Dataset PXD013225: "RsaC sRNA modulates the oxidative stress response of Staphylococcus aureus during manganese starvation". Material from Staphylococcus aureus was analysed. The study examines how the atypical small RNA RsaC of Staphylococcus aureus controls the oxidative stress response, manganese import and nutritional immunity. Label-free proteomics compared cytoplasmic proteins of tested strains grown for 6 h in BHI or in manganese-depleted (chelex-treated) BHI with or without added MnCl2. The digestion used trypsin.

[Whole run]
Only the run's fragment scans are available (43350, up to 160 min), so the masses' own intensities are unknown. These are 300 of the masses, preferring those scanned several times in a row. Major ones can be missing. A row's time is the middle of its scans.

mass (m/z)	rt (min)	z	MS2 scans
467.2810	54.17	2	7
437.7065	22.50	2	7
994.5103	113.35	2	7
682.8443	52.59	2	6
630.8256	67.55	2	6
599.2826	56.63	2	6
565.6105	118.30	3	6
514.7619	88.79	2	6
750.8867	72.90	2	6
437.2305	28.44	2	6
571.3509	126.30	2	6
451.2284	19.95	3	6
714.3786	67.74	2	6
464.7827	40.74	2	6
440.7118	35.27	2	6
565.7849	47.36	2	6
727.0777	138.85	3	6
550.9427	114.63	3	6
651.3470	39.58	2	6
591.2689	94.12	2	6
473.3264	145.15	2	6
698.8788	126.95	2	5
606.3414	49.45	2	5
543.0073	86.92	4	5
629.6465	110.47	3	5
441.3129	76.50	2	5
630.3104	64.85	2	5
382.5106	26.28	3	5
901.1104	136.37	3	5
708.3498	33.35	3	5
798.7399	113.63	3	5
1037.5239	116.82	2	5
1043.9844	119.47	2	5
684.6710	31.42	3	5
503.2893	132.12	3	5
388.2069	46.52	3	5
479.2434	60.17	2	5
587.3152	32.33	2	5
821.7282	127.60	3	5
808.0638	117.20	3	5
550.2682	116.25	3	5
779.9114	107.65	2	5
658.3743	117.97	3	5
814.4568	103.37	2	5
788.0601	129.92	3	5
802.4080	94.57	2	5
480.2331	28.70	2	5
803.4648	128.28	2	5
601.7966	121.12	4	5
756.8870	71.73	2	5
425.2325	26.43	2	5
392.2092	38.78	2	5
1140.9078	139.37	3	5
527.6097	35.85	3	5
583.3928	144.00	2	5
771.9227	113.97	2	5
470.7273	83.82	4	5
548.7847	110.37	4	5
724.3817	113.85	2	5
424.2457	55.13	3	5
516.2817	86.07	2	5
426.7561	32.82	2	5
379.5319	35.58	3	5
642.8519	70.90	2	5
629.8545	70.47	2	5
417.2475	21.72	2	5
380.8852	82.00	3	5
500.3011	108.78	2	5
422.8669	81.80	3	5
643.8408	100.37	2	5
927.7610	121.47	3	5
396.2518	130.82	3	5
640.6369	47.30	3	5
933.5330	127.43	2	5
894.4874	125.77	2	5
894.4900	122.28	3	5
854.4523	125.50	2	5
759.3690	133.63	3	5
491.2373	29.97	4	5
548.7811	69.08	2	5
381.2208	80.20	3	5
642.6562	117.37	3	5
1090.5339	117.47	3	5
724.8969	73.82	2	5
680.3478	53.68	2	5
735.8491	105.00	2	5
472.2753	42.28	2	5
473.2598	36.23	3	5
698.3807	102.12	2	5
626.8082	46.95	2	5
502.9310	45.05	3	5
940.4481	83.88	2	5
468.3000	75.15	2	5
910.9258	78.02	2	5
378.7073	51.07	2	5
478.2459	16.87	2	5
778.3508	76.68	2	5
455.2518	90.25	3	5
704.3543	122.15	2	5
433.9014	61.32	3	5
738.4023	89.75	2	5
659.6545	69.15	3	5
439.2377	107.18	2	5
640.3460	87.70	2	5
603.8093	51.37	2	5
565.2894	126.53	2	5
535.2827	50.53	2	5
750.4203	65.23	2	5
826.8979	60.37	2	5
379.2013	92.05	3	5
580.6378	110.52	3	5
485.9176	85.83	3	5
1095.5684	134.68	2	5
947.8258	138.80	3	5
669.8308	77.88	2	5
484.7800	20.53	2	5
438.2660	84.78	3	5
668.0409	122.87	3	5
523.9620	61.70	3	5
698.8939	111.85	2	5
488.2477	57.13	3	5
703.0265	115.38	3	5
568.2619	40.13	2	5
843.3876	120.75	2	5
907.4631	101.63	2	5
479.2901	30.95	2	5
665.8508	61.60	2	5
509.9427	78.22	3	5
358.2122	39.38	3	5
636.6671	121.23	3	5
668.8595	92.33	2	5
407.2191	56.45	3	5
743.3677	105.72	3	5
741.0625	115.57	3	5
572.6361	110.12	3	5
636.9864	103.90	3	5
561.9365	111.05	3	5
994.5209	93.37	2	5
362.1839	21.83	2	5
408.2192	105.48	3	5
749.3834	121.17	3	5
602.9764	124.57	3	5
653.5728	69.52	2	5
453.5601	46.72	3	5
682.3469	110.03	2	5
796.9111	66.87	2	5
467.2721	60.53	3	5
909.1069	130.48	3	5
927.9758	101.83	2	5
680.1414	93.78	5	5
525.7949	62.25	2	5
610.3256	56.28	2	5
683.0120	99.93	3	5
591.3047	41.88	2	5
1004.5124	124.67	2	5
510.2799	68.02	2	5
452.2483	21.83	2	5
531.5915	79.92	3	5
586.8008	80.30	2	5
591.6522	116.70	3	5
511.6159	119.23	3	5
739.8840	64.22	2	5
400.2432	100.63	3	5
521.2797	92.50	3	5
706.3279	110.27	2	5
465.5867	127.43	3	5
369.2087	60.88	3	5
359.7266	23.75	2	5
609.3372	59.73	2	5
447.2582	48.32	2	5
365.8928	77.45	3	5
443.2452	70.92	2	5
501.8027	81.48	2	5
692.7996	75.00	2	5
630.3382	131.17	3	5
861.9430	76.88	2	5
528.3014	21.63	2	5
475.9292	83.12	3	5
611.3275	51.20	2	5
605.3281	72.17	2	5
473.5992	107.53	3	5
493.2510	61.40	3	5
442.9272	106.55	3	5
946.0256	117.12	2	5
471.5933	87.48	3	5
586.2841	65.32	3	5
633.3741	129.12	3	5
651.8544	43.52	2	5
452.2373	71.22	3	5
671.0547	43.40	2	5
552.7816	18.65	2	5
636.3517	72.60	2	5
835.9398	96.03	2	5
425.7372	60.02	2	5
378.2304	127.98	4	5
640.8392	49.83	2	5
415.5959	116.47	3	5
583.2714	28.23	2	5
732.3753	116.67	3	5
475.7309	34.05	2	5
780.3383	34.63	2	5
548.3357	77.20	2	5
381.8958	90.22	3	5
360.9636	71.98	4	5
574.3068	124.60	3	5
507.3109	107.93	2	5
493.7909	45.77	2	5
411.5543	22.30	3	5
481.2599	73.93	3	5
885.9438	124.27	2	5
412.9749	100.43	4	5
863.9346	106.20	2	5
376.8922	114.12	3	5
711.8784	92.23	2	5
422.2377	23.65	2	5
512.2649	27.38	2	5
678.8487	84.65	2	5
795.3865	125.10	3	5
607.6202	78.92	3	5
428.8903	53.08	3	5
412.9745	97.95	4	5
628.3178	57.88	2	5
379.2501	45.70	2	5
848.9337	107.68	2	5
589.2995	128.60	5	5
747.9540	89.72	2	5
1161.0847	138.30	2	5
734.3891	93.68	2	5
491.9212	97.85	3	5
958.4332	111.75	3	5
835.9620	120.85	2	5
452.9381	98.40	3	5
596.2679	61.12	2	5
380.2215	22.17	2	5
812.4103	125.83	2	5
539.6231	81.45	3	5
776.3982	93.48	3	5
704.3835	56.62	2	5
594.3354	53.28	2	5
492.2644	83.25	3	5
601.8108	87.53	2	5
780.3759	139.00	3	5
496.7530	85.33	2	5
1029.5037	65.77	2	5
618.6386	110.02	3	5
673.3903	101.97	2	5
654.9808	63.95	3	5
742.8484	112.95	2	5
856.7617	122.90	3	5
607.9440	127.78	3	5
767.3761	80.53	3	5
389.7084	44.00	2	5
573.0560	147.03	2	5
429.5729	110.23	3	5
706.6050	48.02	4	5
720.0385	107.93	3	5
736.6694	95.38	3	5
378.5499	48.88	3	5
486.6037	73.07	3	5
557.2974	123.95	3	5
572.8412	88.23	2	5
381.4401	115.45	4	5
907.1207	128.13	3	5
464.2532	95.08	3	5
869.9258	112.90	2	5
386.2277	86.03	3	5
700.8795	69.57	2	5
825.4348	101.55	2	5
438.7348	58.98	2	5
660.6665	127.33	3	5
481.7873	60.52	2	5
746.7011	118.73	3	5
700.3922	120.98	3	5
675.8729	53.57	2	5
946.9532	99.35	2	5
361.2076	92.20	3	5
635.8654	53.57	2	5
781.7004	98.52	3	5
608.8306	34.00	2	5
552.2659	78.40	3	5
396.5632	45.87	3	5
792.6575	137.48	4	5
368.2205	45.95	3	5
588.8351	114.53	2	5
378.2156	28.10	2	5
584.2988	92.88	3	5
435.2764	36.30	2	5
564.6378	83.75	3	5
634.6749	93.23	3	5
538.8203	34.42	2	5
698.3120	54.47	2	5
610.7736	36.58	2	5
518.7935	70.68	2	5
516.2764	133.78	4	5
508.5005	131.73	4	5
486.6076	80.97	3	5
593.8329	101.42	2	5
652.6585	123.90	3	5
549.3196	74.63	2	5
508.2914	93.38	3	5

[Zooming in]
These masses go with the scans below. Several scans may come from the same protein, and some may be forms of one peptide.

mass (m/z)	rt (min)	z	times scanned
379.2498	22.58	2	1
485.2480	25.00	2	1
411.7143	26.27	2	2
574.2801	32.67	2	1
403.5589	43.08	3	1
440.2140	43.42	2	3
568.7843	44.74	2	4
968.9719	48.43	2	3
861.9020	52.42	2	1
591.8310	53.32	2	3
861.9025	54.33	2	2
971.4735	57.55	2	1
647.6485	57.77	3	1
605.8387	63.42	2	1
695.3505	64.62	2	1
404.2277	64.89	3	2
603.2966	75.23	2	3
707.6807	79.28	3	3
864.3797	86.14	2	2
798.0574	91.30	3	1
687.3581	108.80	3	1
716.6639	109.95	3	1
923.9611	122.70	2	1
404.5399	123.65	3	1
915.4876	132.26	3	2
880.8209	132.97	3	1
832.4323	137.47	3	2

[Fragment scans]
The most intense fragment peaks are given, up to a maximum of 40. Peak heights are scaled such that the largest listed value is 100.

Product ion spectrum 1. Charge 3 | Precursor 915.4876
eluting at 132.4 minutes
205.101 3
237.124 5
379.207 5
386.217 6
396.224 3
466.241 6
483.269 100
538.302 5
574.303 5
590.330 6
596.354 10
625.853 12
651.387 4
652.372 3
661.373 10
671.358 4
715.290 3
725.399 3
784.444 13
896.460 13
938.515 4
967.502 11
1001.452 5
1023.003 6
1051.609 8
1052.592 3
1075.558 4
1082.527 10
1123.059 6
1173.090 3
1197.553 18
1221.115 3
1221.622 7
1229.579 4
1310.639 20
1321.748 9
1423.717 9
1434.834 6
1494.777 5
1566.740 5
Proposed sequence: LGSMGKPLPGIQAAIIDDAGNELPPNR 99%
Source protein: Putative long chain fatty acid-CoA ligase VraA (acsA_1, A0A6N2Y921)
Fragment annotation:
ion	m/z
y3	386.217
internal-PGIQ	396.224
y4-NH3	466.241
y4	483.269
internal-PGIQAA	538.302
b6	574.303
b12 2+	590.330
y5	596.354
b13 2+	625.853
b14-H2O 2+	652.372
b14 2+	661.373
b7	671.358
y6	725.399
b8	784.444
y8	896.460
b10	938.515
y9	967.502
b11	1051.609
y10	1082.527
y11	1197.553
y12	1310.639
b14	1321.748
y13	1423.717
b15	1434.834
y14	1494.777

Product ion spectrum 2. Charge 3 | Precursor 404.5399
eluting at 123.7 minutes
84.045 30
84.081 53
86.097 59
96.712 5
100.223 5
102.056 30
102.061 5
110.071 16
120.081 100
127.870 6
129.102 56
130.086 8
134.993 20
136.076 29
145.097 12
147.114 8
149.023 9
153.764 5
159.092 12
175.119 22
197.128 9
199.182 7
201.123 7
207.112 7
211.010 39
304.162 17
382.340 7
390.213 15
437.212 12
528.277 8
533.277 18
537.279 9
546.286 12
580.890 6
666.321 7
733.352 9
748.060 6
Proposed sequence: KGGFFEEIER 99%
Source protein: Iron transporter (GF572_05375, A0A6A8FX88)
Fragment annotation:
ion	m/z
E-H2O immonium	84.045
K-NH3 immonium	84.081
L/I immonium	86.097
E immonium	102.056
F immonium	120.081
y1	175.119
y2	304.162
b4	390.213
y4-H2O	528.277
b5	537.279
y4	546.286
b6	666.321

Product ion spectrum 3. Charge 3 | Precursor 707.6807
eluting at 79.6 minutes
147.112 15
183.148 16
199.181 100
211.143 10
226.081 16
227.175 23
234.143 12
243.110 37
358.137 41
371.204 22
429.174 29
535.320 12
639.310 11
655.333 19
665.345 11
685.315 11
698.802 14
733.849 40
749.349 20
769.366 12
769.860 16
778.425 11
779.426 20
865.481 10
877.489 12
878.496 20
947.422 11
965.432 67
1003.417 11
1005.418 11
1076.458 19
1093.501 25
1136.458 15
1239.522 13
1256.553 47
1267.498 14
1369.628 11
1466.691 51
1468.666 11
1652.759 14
Proposed sequence: IINQDAPIYQSETNYHSK 99%
Source protein: PTS mannose transporter subunit IIABC (D7S40_05150, A0A641A9I1)
Fragment annotation:
ion	m/z
y1	147.112
internal-PI-CO	183.148
a2	199.181
internal-PI	211.143
b2	227.175
y2	234.143
internal-NQ	243.110
internal-NQD	358.137
y3	371.204
internal-NQDA	429.174
b6	655.333
y11 2+	685.315
y12 2+	733.849
y6	749.349
y13 2+	769.366
b8	865.481
y8-H2O	947.422
y8	965.432
y9-NH3	1076.458
y9	1093.501
y10-NH3	1239.522
y10	1256.553
y11	1369.628
y12	1466.691
y14	1652.759

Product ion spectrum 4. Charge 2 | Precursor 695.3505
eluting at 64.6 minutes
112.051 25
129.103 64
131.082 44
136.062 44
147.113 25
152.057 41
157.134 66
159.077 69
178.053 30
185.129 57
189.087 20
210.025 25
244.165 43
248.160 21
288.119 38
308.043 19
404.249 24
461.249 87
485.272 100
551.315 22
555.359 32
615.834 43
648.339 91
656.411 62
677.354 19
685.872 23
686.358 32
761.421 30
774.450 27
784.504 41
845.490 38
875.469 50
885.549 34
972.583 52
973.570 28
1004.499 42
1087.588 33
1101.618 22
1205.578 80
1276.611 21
Proposed sequence: LASNENLYGPSPK 90%
Source protein: Histidinol-phosphate aminotransferase (hisC, P67724)
Fragment annotation:
ion	m/z
y1-H2O	129.103
y1	147.113
a2	157.134
b2	185.129
y2	244.165
y5	485.272
y6	648.339
precursor-H2O 2+	686.358
y7	761.421
y8	875.469
y9	1004.499
y11	1205.578
y12	1276.611
Looks chimeric with: SAEESTKTGRPII (2+), giving b2 159.077, b3 288.119, y5 555.359, y6 656.411, y7 784.504, y8 885.549, y9 972.583

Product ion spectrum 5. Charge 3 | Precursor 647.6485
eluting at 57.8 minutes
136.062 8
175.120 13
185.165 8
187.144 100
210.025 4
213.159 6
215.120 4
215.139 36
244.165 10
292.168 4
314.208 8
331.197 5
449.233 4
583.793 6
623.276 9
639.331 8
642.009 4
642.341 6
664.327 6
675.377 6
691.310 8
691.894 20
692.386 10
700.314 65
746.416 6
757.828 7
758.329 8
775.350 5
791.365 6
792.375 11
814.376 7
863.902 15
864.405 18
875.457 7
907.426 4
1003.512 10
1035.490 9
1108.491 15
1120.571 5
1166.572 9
Proposed sequence: TIVLDPGHGGSDQGASSNTK 99%
Source protein: Probable cell wall amidase LytH (lytH, O32421)
Fragment annotation:
ion	m/z
internal-IV-CO	185.165
a2	187.144
internal-IV	213.159
b2	215.139
b3	314.208
y4	449.233
y13 2+	623.276
y7	664.327
y15-H2O 2+	691.310
y15 2+	700.314
y16 2+	757.828
y16 2+ iso1	758.329
y8-NH3	775.350
y8	792.375
y17 2+	814.376
y18 2+	863.902
y18 2+ iso1	864.405
y12	1108.491

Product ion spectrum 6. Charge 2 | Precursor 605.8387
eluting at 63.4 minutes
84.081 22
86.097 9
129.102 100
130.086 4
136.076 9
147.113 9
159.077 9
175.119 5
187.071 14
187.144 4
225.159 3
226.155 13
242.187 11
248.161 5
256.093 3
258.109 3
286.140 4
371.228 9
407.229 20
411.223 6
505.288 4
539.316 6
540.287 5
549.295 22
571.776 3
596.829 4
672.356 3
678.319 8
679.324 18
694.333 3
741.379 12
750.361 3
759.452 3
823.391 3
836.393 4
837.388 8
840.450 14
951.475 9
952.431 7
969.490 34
Proposed sequence: LKEVSDKYTK 99%
Source protein: Lipoprotein (ACR79_04065, X5DRS2)
Fragment annotation:
ion	m/z
K-NH3 immonium	84.081
L/I immonium	86.097
y1-H2O	129.102
y1-NH3	130.086
Y immonium	136.076
y1	147.113
b2-NH3	225.159
b2	242.187
y2	248.161
b3	371.228
y3	411.223
y4	539.316
y9-H2O 2+	540.287
y9 2+	549.295
precursor-H2O 2+	596.829
b6	672.356
y6	741.379
y7	840.450
y8-H2O	951.475
y8	969.490

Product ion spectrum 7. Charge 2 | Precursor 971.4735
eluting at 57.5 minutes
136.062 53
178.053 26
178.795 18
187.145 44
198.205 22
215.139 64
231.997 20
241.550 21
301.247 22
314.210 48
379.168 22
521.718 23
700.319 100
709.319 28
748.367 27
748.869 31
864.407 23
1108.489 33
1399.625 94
Proposed sequence: TIVLDPGHGGSDQGASSNTK with an M+1 precursor 60%
Source protein: Probable cell wall amidase LytH (lytH, O32421), if the peptide is right
Fragment annotation:
ion	m/z
a2	187.145
b2	215.139
b3	314.210
y15 2+	700.319
y12	1108.489
y15	1399.625

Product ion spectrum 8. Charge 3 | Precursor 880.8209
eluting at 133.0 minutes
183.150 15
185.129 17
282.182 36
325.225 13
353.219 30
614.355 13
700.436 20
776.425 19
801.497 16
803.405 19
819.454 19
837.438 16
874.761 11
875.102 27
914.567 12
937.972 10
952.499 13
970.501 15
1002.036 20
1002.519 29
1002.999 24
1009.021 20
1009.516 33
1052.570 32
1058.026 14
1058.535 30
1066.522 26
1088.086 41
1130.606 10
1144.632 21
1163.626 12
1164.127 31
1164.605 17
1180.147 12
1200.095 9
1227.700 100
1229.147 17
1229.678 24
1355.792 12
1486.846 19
Proposed sequence: IAPALATGC[+57.0215]SLVMKPSEITPLTTIR 99%
Source protein: Betaine-aldehyde dehydrogenase (QU38_16060, A0AA40JKA5)
Fragment annotation:
ion	m/z
b2	185.129
b3	282.182
a4	325.225
b4	353.219
y11 2+	614.355
y6	700.436
y7	801.497
y23 3+	819.454
b9-H2O	837.438
y8	914.567
y18 2+	1002.036
y19 2+	1052.570
y20 2+	1088.086
y21 2+	1144.632
y22 2+	1180.147
y11	1227.700
y12	1355.792
y13	1486.846

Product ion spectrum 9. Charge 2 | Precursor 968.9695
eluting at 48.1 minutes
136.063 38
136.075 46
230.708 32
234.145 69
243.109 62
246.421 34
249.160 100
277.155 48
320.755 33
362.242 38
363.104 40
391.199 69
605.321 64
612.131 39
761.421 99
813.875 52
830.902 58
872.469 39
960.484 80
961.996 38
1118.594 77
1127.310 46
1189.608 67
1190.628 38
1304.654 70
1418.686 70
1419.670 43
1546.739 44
Proposed sequence: YLNQNDATQQGVNEKSK 99%
Source protein: Lipoprotein (ACR79_04065, X5DRS2)
Fragment annotation:
ion	m/z
Y immonium	136.075
y2	234.145
internal-NQ	243.109
a2	249.160
b2	277.155
y3	362.242
b3	391.199
y5	605.321
y7	761.421
y15 2+	830.902
y10	1118.594
y11	1189.608
y12	1304.654
y13	1418.686
y14	1546.739

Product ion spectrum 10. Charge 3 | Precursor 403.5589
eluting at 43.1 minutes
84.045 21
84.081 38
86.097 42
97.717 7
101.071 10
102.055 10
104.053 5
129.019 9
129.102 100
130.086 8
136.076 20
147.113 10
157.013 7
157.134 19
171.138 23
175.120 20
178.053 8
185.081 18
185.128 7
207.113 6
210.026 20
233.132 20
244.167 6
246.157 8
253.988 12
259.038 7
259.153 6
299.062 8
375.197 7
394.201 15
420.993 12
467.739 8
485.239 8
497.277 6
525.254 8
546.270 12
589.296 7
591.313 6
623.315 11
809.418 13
Proposed sequence: SKAIEQNYKK 90%
Source protein: Lipoprotein (ACR79_04065, X5DRS2)
Fragment annotation:
ion	m/z
E-H2O immonium	84.045
K-NH3 immonium	84.081
L/I immonium	86.097
Q immonium	101.071
E immonium	102.055
y1-H2O	129.102
y1-NH3	130.086
Y immonium	136.076
y1	147.113
b8 2+	467.739
y8 2+	497.277
y6	809.418

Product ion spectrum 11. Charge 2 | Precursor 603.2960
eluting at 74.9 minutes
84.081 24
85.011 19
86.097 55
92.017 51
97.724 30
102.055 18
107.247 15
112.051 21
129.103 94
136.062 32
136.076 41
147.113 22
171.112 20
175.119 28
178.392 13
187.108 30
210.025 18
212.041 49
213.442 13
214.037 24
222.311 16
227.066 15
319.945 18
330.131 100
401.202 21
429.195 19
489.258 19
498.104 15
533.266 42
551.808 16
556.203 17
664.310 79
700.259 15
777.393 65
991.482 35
Proposed sequence: VDDVIMTAGER 99%
Source protein: Putative long chain fatty acid-CoA ligase VraA (acsA_1, A0A6N2Y921)
Fragment annotation:
ion	m/z
L/I immonium	86.097
E immonium	102.055
y1	175.119
a2	187.108
b3	330.131
a4	401.202
b4	429.195
y5	533.266
y6	664.310
y7	777.393
y9	991.482

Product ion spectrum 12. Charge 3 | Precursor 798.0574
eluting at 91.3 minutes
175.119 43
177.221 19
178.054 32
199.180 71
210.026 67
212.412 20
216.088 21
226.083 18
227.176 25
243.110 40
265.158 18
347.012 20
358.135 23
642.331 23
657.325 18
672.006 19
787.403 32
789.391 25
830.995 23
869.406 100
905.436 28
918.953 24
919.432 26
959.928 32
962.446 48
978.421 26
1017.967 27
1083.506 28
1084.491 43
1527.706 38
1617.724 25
Against scan 3, the neutral mass is about 271.13 Da heavier. The peaks in common include that scan's b2. Shifted by that mass, divided by the ion's charge: that scan's y3 to 642.331 (y5 here), y10 to 1527.706 (y12 here), y12 2+ to 869.406 (y14 2+ here).
Proposed sequence: IINQDAPIYQSETNYHSKDR 90%
Source protein: PTS mannose transporter subunit IIABC (D7S40_05150, A0A641A9I1)
Fragment annotation:
ion	m/z
y1	175.119
a2	199.180
b2	227.176
internal-NQ	243.110
internal-NQD	358.135
y5	642.331
y14 2+	869.406
y7	919.432
y16 2+	962.446
y17-NH3 2+	1017.967
y18 2+	1083.506
y12	1527.706

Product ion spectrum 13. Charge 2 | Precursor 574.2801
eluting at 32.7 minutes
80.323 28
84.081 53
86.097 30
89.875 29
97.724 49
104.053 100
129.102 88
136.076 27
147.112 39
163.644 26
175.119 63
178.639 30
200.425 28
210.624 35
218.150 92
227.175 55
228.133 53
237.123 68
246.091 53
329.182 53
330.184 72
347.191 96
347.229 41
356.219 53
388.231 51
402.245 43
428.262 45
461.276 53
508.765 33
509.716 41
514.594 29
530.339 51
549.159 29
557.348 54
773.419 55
Proposed sequence: MNENEKNIR 90%
Source protein: AI-2E family transporter (GZ130_08585, A0ABD6JNX9)
Fragment annotation:
ion	m/z
K-NH3 immonium	84.081
L/I immonium	86.097
M immonium	104.053
y1	175.119
b2	246.091
y3	402.245
y8 2+	508.765
y4	530.339
y6	773.419

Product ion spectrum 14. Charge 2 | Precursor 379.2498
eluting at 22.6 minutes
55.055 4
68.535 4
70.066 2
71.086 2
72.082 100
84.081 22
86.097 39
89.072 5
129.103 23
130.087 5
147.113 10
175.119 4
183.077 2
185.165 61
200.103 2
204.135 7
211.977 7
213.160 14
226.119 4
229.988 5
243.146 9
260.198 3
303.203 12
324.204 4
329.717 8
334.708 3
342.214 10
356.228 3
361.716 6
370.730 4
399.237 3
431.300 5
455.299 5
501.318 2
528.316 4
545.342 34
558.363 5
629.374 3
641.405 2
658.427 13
Proposed sequence: VLNKVGK 99%
Source protein: Lipoprotein (ACR79_04065, X5DRS2)
Fragment annotation:
ion	m/z
V immonium	72.082
K-NH3 immonium	84.081
L/I immonium	86.097
y1-H2O	129.103
y1-NH3	130.087
y1	147.113
a2	185.165
y2	204.135
b2	213.160
internal-NK	243.146
y3	303.203
y6 2+	329.717
internal-NKV	342.214
internal-LNK	356.228
internal-NKVG	399.237
y4	431.300
b4	455.299
y5-NH3	528.316
y5	545.342
y6-NH3	641.405
y6	658.427

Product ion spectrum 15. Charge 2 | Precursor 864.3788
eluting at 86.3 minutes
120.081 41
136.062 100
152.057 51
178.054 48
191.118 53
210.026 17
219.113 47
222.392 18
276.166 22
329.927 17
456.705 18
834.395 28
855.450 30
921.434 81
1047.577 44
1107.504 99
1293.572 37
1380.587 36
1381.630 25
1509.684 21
Proposed sequence: AFESGEWSQETAETR 99%
Source protein: Betaine-aldehyde dehydrogenase (QU38_16060, A0AA40JKA5)
Fragment annotation:
ion	m/z
F immonium	120.081
a2	191.118
b2	219.113
y2	276.166
y7	834.395
y8	921.434
y9	1107.504
y11	1293.572

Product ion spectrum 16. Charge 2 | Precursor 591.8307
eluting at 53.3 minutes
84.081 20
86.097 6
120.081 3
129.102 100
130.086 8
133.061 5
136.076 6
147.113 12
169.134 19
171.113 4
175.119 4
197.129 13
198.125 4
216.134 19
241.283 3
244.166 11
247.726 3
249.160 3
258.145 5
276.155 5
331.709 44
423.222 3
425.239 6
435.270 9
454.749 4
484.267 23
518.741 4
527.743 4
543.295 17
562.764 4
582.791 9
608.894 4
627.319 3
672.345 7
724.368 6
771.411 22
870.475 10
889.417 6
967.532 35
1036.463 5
Proposed sequence: SKPVVEPMAPK 99%
Source protein: Iron transporter (GF572_05375, A0A6A8FX88)
Fragment annotation:
ion	m/z
K-NH3 immonium	84.081
y1-H2O	129.102
y1-NH3	130.086
y1	147.113
b2-H2O	198.125
b2	216.134
y2	244.166
internal-PVVE	425.239
y9 2+	484.267
y5	543.295
y6	672.345
y7	771.411
y8	870.475
y9	967.532

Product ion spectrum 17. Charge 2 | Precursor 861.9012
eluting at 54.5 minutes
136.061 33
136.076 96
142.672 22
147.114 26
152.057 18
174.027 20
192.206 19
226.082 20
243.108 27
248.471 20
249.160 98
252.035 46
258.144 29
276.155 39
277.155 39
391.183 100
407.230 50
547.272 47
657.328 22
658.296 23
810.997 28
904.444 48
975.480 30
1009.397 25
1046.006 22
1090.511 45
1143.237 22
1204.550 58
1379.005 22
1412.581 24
Compared with scan 9, this peptide measures about 214.14 Da lighter. Recurring here: that scan's b2. Moved by the same mass: scan 9's y5 to 391.183 (y3 here), y7 to 547.272 (y5 here), y10 to 904.444 (y8 here), y11 to 975.480 (y9 here), y12 to 1090.511 (y10 here).
Proposed sequence: YLNQNDATQQGVN[+0.9840]EK 99%
Source protein: Lipoprotein (ACR79_04065, X5DRS2)
Fragment annotation:
ion	m/z
Y immonium	136.076
y1	147.114
internal-NQ	243.108
a2	249.160
y2-H2O	258.144
y2	276.155
b2	277.155
y3	391.183
y5	547.272
y6-H2O	657.328
y6-NH3	658.296
y8	904.444
y9	975.480
y10	1090.511
y11	1204.550

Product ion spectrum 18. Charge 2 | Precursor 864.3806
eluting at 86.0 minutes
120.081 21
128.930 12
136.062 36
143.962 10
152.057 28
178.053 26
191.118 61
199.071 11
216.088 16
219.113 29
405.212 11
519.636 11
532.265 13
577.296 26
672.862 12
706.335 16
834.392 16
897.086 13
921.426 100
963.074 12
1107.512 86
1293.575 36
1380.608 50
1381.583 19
The same precursor as scan 15 and at about the same time. Recurring here: that scan's b2, y7, y8, y9 and y11.
Proposed sequence: AFESGEWSQETAETR 99%
Source protein: Betaine-aldehyde dehydrogenase (QU38_16060, A0AA40JKA5)
Fragment annotation:
ion	m/z
F immonium	120.081
a2	191.118
b2	219.113
y3	405.212
y5	577.296
y6	706.335
y7	834.392
y8	921.426
y9	1107.512
y11	1293.575
y12	1380.608

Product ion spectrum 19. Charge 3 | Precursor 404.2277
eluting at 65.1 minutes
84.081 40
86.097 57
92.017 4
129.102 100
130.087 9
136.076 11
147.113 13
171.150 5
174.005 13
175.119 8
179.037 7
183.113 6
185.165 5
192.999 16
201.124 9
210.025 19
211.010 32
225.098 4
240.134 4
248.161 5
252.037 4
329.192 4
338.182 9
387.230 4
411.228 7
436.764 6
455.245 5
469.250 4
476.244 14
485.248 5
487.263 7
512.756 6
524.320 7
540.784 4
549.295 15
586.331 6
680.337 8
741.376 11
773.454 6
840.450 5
Same neutral mass as scan 6, at another charge, but 2 min later. Recurring here: scan 6's y1, y2, y3, y6, y7 and y9 2+.
Proposed sequence: LKEVSDKYTK 99%
Source protein: Lipoprotein (ACR79_04065, X5DRS2)
Fragment annotation:
ion	m/z
K-NH3 immonium	84.081
L/I immonium	86.097
y1-H2O	129.102
y1-NH3	130.087
Y immonium	136.076
y1	147.113
y2	248.161
y3	411.228
y8-H2O 2+	476.244
y8 2+	485.248
y9-NH3 2+	540.784
y9 2+	549.295
y6	741.376
y7	840.450

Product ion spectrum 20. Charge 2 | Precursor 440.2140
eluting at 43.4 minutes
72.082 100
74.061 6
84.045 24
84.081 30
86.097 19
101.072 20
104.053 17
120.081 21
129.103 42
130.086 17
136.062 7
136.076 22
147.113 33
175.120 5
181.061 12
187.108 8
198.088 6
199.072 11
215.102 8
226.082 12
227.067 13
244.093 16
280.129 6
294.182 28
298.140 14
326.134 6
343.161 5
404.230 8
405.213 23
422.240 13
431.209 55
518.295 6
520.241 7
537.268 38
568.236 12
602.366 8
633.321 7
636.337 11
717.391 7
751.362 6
Proposed sequence: QDVDQFK 99%
Source protein: Lipoprotein (ACR79_04065, X5DRS2)
Fragment annotation:
ion	m/z
V immonium	72.082
Q-NH3 immonium	84.045
K-NH3 immonium	84.081
a1	101.072
F immonium	120.081
y1-H2O	129.103
y1-NH3	130.086
y1	147.113
internal-DV-CO	187.108
internal-DV	215.102
b2-H2O	226.082
b2-NH3	227.067
b2	244.093
y2	294.182
b3-NH3	326.134
b3	343.161
y3-H2O	404.230
y3-NH3	405.213
y3	422.240
precursor-H2O 2+	431.209
y4-NH3	520.241
y4	537.268
b5-H2O	568.236
y5	636.337
y6	751.362

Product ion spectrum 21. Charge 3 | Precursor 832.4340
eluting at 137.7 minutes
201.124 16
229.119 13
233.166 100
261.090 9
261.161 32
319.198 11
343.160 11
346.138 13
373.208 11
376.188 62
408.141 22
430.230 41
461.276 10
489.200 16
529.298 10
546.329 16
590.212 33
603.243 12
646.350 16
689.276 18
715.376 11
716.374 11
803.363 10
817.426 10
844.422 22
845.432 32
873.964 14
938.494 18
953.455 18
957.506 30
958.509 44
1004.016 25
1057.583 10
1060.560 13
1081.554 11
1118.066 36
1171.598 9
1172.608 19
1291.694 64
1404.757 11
Proposed sequence: FIDIMELNDIPLKYEDVQTAK 99%
Source protein: Carboxylic ester hydrolase (pnbA, A0A8G2I3J0)
Fragment annotation:
ion	m/z
y2-NH3	201.124
internal-ID	229.119
a2	233.166
internal-ME	261.090
b2	261.161
y3	319.198
internal-LND	343.160
b3	376.188
internal-YED	408.141
y4-NH3	430.230
internal-DIME	489.200
y5-NH3	529.298
y5	546.329
y11 2+	646.350
y14 2+	817.426
b7-H2O	844.422
y15 2+	873.964
y16 2+	938.494
y8	953.455
y17 2+	1004.016
y18 2+	1060.560
y9	1081.554
y19 2+	1118.066
y11	1291.694

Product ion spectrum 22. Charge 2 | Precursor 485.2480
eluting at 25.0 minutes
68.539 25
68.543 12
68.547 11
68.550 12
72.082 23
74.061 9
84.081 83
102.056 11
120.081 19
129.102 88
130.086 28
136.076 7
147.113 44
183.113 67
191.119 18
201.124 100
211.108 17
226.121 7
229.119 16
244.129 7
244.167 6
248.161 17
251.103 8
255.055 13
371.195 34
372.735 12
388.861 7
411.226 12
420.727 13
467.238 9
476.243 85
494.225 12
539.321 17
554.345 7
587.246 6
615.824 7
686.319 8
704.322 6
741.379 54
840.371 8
Relative to scan 19, this peptide measures about 241.18 Da lighter. Recurring here: that scan's y1, y2, y3 and y6.
Proposed sequence: EVSDKYTK 99%
Source protein: Lipoprotein (ACR79_04065, X5DRS2)
Fragment annotation:
ion	m/z
V immonium	72.082
T immonium	74.061
K-NH3 immonium	84.081
a1	102.056
y1-H2O	129.102
y1-NH3	130.086
Y immonium	136.076
y1	147.113
a2	201.124
b2-H2O	211.108
b2	229.119
internal-DK	244.129
y2	248.161
y6 2+	371.195
y3	411.226
y7 2+	420.727
precursor-H2O 2+	476.243
internal-SDKY	494.225
y4	539.321
b6-H2O	704.322
y6	741.379

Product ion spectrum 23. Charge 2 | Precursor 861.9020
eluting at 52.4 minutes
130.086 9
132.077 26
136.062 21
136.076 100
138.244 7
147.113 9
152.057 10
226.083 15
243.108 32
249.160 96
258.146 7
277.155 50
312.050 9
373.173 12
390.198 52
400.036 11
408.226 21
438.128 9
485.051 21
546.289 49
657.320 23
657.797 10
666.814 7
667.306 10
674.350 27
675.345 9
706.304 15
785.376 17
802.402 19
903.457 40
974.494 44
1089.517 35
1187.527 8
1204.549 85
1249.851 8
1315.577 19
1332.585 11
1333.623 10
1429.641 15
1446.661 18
Same precursor as scan 17, but 2 min earlier. A modification may sit on another residue here, which would move the fragments between the two sites. Shared peaks include scan 17's b2, y1 and y11.
Proposed sequence: YLNQN[+0.9840]DATQQGVNEK 99%
Source protein: Lipoprotein (ACR79_04065, X5DRS2)
Fragment annotation:
ion	m/z
y1-NH3	130.086
Y immonium	136.076
y1	147.113
internal-NQ	243.108
a2	249.160
y2-H2O	258.146
b2	277.155
y3-NH3	373.173
y3	390.198
y5	546.289
y6-NH3	657.320
y12-H2O 2+	657.797
y12 2+	666.814
y6	674.350
y7-NH3	785.376
y7	802.402
y8	903.457
y9	974.494
y10	1089.517
y11-NH3	1187.527
y11	1204.549
b12-H2O	1315.577
y12	1332.585
b12	1333.623
b13-H2O	1429.641
y13	1446.661

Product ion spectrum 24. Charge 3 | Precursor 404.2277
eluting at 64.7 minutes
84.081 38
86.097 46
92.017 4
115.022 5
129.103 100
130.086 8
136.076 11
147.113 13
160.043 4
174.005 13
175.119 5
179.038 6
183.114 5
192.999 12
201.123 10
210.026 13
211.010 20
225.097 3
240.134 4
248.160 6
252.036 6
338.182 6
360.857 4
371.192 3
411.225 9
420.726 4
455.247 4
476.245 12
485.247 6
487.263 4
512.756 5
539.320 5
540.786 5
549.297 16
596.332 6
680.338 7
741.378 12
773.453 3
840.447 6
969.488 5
The same precursor as scan 19 and at about the same time. Recurring here: that scan's y1, y2, y3, y6, y7, y8 2+ and y9 2+.
Proposed sequence: LKEVSDKYTK 99%
Source protein: Lipoprotein (ACR79_04065, X5DRS2)
Fragment annotation:
ion	m/z
K-NH3 immonium	84.081
L/I immonium	86.097
y1-H2O	129.103
y1-NH3	130.086
Y immonium	136.076
y1	147.113
y2	248.160
y6 2+	371.192
y3	411.225
y7 2+	420.726
y8-H2O 2+	476.245
y8 2+	485.247
y4	539.320
y9-NH3 2+	540.786
y9 2+	549.297
y6	741.378
y7	840.447
y8	969.488

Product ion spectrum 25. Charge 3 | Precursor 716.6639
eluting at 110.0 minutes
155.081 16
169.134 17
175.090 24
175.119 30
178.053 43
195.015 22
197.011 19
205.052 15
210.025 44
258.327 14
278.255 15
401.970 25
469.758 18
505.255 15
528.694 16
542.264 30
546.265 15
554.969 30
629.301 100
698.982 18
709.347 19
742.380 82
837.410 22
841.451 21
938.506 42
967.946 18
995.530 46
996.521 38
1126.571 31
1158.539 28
Proposed sequence: LGN[+0.9840]GFDADTEMGPVISTEHR with an M+1 precursor 90%
Source protein: Betaine-aldehyde dehydrogenase (QU38_16060, A0AA40JKA5)
Fragment annotation:
ion	m/z
internal-GP	155.081
y1	175.119
y8 2+	469.758
y4	542.264
y5	629.301
y6	742.380
y7	841.451
y8	938.506
y9	995.530
y10	1126.571

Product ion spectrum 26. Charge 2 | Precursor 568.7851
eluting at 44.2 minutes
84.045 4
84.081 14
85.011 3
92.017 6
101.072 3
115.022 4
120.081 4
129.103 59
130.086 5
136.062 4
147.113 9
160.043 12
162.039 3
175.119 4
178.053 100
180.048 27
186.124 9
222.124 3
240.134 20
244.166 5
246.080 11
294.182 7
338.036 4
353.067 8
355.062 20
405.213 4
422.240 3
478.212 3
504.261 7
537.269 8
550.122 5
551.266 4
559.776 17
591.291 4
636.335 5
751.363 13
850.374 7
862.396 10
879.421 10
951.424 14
Relative to scan 20, this peptide measures about 257.14 Da heavier. The peaks in common include scan 20's y1, y2, y3, y4, y5 and y6.
Proposed sequence: EKQDVDQFK 99%
Source protein: Lipoprotein (ACR79_04065, X5DRS2)
Fragment annotation:
ion	m/z
E-H2O immonium	84.045
K-NH3 immonium	84.081
Q immonium	101.072
F immonium	120.081
y1-H2O	129.103
y1-NH3	130.086
y1	147.113
b2-H2O	240.134
y2	294.182
y3-NH3	405.213
y3	422.240
y8 2+	504.261
y4	537.269
precursor-H2O 2+	559.776
y5	636.335
y6	751.363
y7-NH3	862.396
y7	879.421

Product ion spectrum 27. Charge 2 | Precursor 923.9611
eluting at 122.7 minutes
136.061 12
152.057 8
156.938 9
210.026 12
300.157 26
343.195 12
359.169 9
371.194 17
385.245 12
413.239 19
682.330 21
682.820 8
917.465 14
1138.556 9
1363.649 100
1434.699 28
Proposed sequence: EIGLPISTDNASWGGTTK 60%
Source protein: Nitrogen regulation protein NIFR3 (NCTC8317_01488, A0AB74Q1B1), if the peptide is right
Fragment annotation:
ion	m/z
b3	300.157
a4	385.245
b4	413.239
y14	1434.699

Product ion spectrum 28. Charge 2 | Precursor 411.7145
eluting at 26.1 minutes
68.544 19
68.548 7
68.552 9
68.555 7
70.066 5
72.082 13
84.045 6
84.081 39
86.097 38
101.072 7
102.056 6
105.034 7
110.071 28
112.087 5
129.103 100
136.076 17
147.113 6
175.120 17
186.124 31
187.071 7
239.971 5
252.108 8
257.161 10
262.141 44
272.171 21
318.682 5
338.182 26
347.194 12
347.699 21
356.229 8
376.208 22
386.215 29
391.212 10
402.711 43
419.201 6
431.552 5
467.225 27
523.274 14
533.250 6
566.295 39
Proposed sequence: EGIHNPR 99%
Source protein: PTS mannose transporter subunit IIABC (D7S40_05150, A0A641A9I1)
Fragment annotation:
ion	m/z
P immonium	70.066
E-H2O immonium	84.045
L/I immonium	86.097
a1	102.056
H immonium	110.071
R-NH3 immonium	112.087
y1	175.120
b2	187.071
y4 2+	262.141
y2	272.171
y5 2+	318.682
y6 2+	347.194
y3	386.215
precursor-H2O 2+	402.711
b4-H2O	419.201
y4	523.274
b5-H2O	533.250
Looks chimeric with: AGKVEYR (2+), giving b3 257.161, y2 338.182, b4 356.229, y3 467.225, y4 566.295

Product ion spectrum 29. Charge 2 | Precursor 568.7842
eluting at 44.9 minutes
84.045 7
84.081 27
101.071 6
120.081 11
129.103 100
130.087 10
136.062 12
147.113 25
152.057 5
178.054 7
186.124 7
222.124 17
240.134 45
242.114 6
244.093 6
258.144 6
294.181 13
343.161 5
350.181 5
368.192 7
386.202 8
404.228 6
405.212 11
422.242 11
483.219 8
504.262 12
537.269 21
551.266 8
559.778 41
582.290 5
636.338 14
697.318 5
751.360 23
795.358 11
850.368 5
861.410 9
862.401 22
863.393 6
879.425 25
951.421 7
Same precursor as scan 26. The peaks in common include that scan's y1, y2, y3, y4, y5, y6, y7 and y8 2+.
Proposed sequence: EKQDVDQFK 99%
Source protein: Lipoprotein (ACR79_04065, X5DRS2)
Fragment annotation:
ion	m/z
E-H2O immonium	84.045
K-NH3 immonium	84.081
Q immonium	101.071
F immonium	120.081
y1-H2O	129.103
y1-NH3	130.087
y1	147.113
b2-H2O	240.134
b4-H2O 2+	242.114
internal-QD	244.093
b2	258.144
y2	294.181
internal-QDV	343.161
b3-H2O	368.192
b3	386.202
y3-H2O	404.228
y3-NH3	405.212
y3	422.242
b4-H2O	483.219
y8 2+	504.262
y4	537.269
precursor-H2O 2+	559.778
b5-H2O	582.290
y5	636.338
b6-H2O	697.318
y6	751.360
y7-H2O	861.410
y7-NH3	862.401
y7	879.425

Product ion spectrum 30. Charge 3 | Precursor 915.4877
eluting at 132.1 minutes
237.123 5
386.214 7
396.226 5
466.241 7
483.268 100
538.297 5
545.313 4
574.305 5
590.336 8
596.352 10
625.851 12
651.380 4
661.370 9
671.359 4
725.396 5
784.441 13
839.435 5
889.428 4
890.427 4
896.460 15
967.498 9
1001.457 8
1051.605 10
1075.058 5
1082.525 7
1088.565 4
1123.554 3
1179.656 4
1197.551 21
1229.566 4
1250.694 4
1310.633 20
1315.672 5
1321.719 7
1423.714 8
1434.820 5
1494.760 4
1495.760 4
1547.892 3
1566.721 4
The same precursor as scan 1 and at about the same time. Recurring here: that scan's y6, y8, y9, y10, y11, y12, y13 and y14.
Proposed sequence: LGSMGKPLPGIQAAIIDDAGNELPPNR 99%
Source protein: Putative long chain fatty acid-CoA ligase VraA (acsA_1, A0A6N2Y921)
Fragment annotation:
ion	m/z
y3	386.214
internal-PGIQ	396.226
y4-NH3	466.241
y4	483.268
internal-PGIQAA	538.297
b6	574.305
b12 2+	590.336
y5	596.352
b13 2+	625.851
b14 2+	661.370
b7	671.359
y6	725.396
b8	784.441
y7	839.435
y8	896.460
y9	967.498
b11	1051.605
b22 2+	1075.058
y10	1082.525
b12	1179.656
y11	1197.551
b13	1250.694
y12	1310.633
b14	1321.719
y13	1423.714
b15	1434.820
y14	1494.760
y14 iso1	1495.760
b16	1547.892

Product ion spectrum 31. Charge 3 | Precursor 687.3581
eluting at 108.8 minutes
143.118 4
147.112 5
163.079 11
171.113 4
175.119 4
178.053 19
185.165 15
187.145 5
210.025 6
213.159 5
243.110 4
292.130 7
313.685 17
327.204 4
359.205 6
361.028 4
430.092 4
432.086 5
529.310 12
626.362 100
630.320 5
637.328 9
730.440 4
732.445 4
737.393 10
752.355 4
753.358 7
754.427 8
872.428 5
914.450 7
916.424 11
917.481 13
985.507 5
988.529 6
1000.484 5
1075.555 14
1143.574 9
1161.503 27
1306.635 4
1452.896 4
Proposed sequence: MKEQLNQLSAYQPGLSPR 99%
Source protein: Histidinol-phosphate aminotransferase (hisC, P67724)
Fragment annotation:
ion	m/z
internal-GL-CO	143.118
internal-GL	171.113
y1	175.119
internal-NQ	243.110
internal-YQ	292.130
y6 2+	313.685
y3	359.205
y5	529.310
y6	626.362
b5	630.320
y7-NH3	737.393
y7	754.427
b7	872.428
y8	917.481
b8	985.507
y9	988.529
y10	1075.555
b10	1143.574
b11	1306.635

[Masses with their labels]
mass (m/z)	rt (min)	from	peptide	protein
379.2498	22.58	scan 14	VLNKVGK	Lipoprotein (X5DRS2)
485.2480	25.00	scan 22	EVSDKYTK	Lipoprotein (X5DRS2)
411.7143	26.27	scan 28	EGIHNPR	PTS mannose transporter subunit IIABC (A0A641A9I1)
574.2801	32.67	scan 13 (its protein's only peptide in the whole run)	MNENEKNIR	AI-2E family transporter (A0ABD6JNX9) (rests on one peptide)
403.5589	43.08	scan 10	SKAIEQNYKK	Lipoprotein (X5DRS2)
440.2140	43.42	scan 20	QDVDQFK	Lipoprotein (X5DRS2)
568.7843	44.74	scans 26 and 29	EKQDVDQFK	Lipoprotein (X5DRS2)
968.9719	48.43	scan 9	YLNQNDATQQGVNEKSK	Lipoprotein (X5DRS2)
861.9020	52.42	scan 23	YLNQN[+0.9840]DATQQGVNEK	Lipoprotein (X5DRS2)
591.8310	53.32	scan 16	SKPVVEPMAPK	Iron transporter (A0A6A8FX88)
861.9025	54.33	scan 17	YLNQNDATQQGVN[+0.9840]EK	Lipoprotein (X5DRS2)
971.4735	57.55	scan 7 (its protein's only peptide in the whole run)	TIVLDPGHGGSDQGASSNTK with an M+1 precursor (uncertain)	lytH, if the peptide is right (rests on one peptide)
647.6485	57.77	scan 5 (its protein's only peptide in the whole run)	TIVLDPGHGGSDQGASSNTK	lytH (rests on one peptide)
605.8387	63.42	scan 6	LKEVSDKYTK	Lipoprotein (X5DRS2)
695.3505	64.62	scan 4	LASNENLYGPSPK	hisC
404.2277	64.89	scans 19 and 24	LKEVSDKYTK	Lipoprotein (X5DRS2)
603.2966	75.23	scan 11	VDDVIMTAGER	Putative long chain fatty acid-CoA ligase VraA (A0A6N2Y921)
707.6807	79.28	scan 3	IINQDAPIYQSETNYHSK	PTS mannose transporter subunit IIABC (A0A641A9I1)
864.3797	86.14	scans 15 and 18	AFESGEWSQETAETR	Betaine-aldehyde dehydrogenase (A0AA40JKA5)
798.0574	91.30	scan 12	IINQDAPIYQSETNYHSKDR	PTS mannose transporter subunit IIABC (A0A641A9I1)
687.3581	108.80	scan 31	MKEQLNQLSAYQPGLSPR	hisC
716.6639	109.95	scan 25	LGN[+0.9840]GFDADTEMGPVISTEHR with an M+1 precursor	Betaine-aldehyde dehydrogenase (A0AA40JKA5)
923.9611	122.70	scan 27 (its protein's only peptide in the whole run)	EIGLPISTDNASWGGTTK (uncertain)	Nitrogen regulation protein NIFR3 (A0AB74Q1B1), if the peptide is right (rests on one peptide)
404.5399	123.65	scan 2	KGGFFEEIER	Iron transporter (A0A6A8FX88)
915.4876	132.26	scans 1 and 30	LGSMGKPLPGIQAAIIDDAGNELPPNR	Putative long chain fatty acid-CoA ligase VraA (A0A6N2Y921)
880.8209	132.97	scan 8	IAPALATGC[+57.0215]SLVMKPSEITPLTTIR	Betaine-aldehyde dehydrogenase (A0AA40JKA5)
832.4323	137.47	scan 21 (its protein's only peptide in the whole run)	FIDIMELNDIPLKYEDVQTAK	pnbA (rests on one peptide)

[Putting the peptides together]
- Scans 1, 11 and 30: 2 peptides of Putative long chain fatty acid-CoA ligase VraA (acsA_1, A0A6N2Y921). These scans cover residues 374-400 and 453-463 of its 568 residues.
- Scans 2 and 16: 2 peptides of Iron transporter (GF572_05375, A0A6A8FX88). These scans cover residues 45-54 and 93-103 of its 232 residues.
- Scans 3, 12 and 28: 3 peptides of PTS mannose transporter subunit IIABC (D7S40_05150, A0A641A9I1). These scans cover residues 84-90 and 96-115 of its 650 residues.
- Scans 4 and 31: 2 peptides of Histidinol-phosphate aminotransferase (hisC, P67724). These scans cover residues 1-18 and 33-45 of its 352 residues.
- Scans 6, 9, 10, 14, 17, 19, 20, 22, 23, 24, 26 and 29: 8 peptides of Lipoprotein (ACR79_04065, X5DRS2). These scans cover residues 158-208 of its 208 residues.
- Scans 8, 15, 18 and 25: 3 peptides of Betaine-aldehyde dehydrogenase (QU38_16060, A0AA40JKA5). These scans cover residues 58-72, 167-191 and 318-337 of its 496 residues.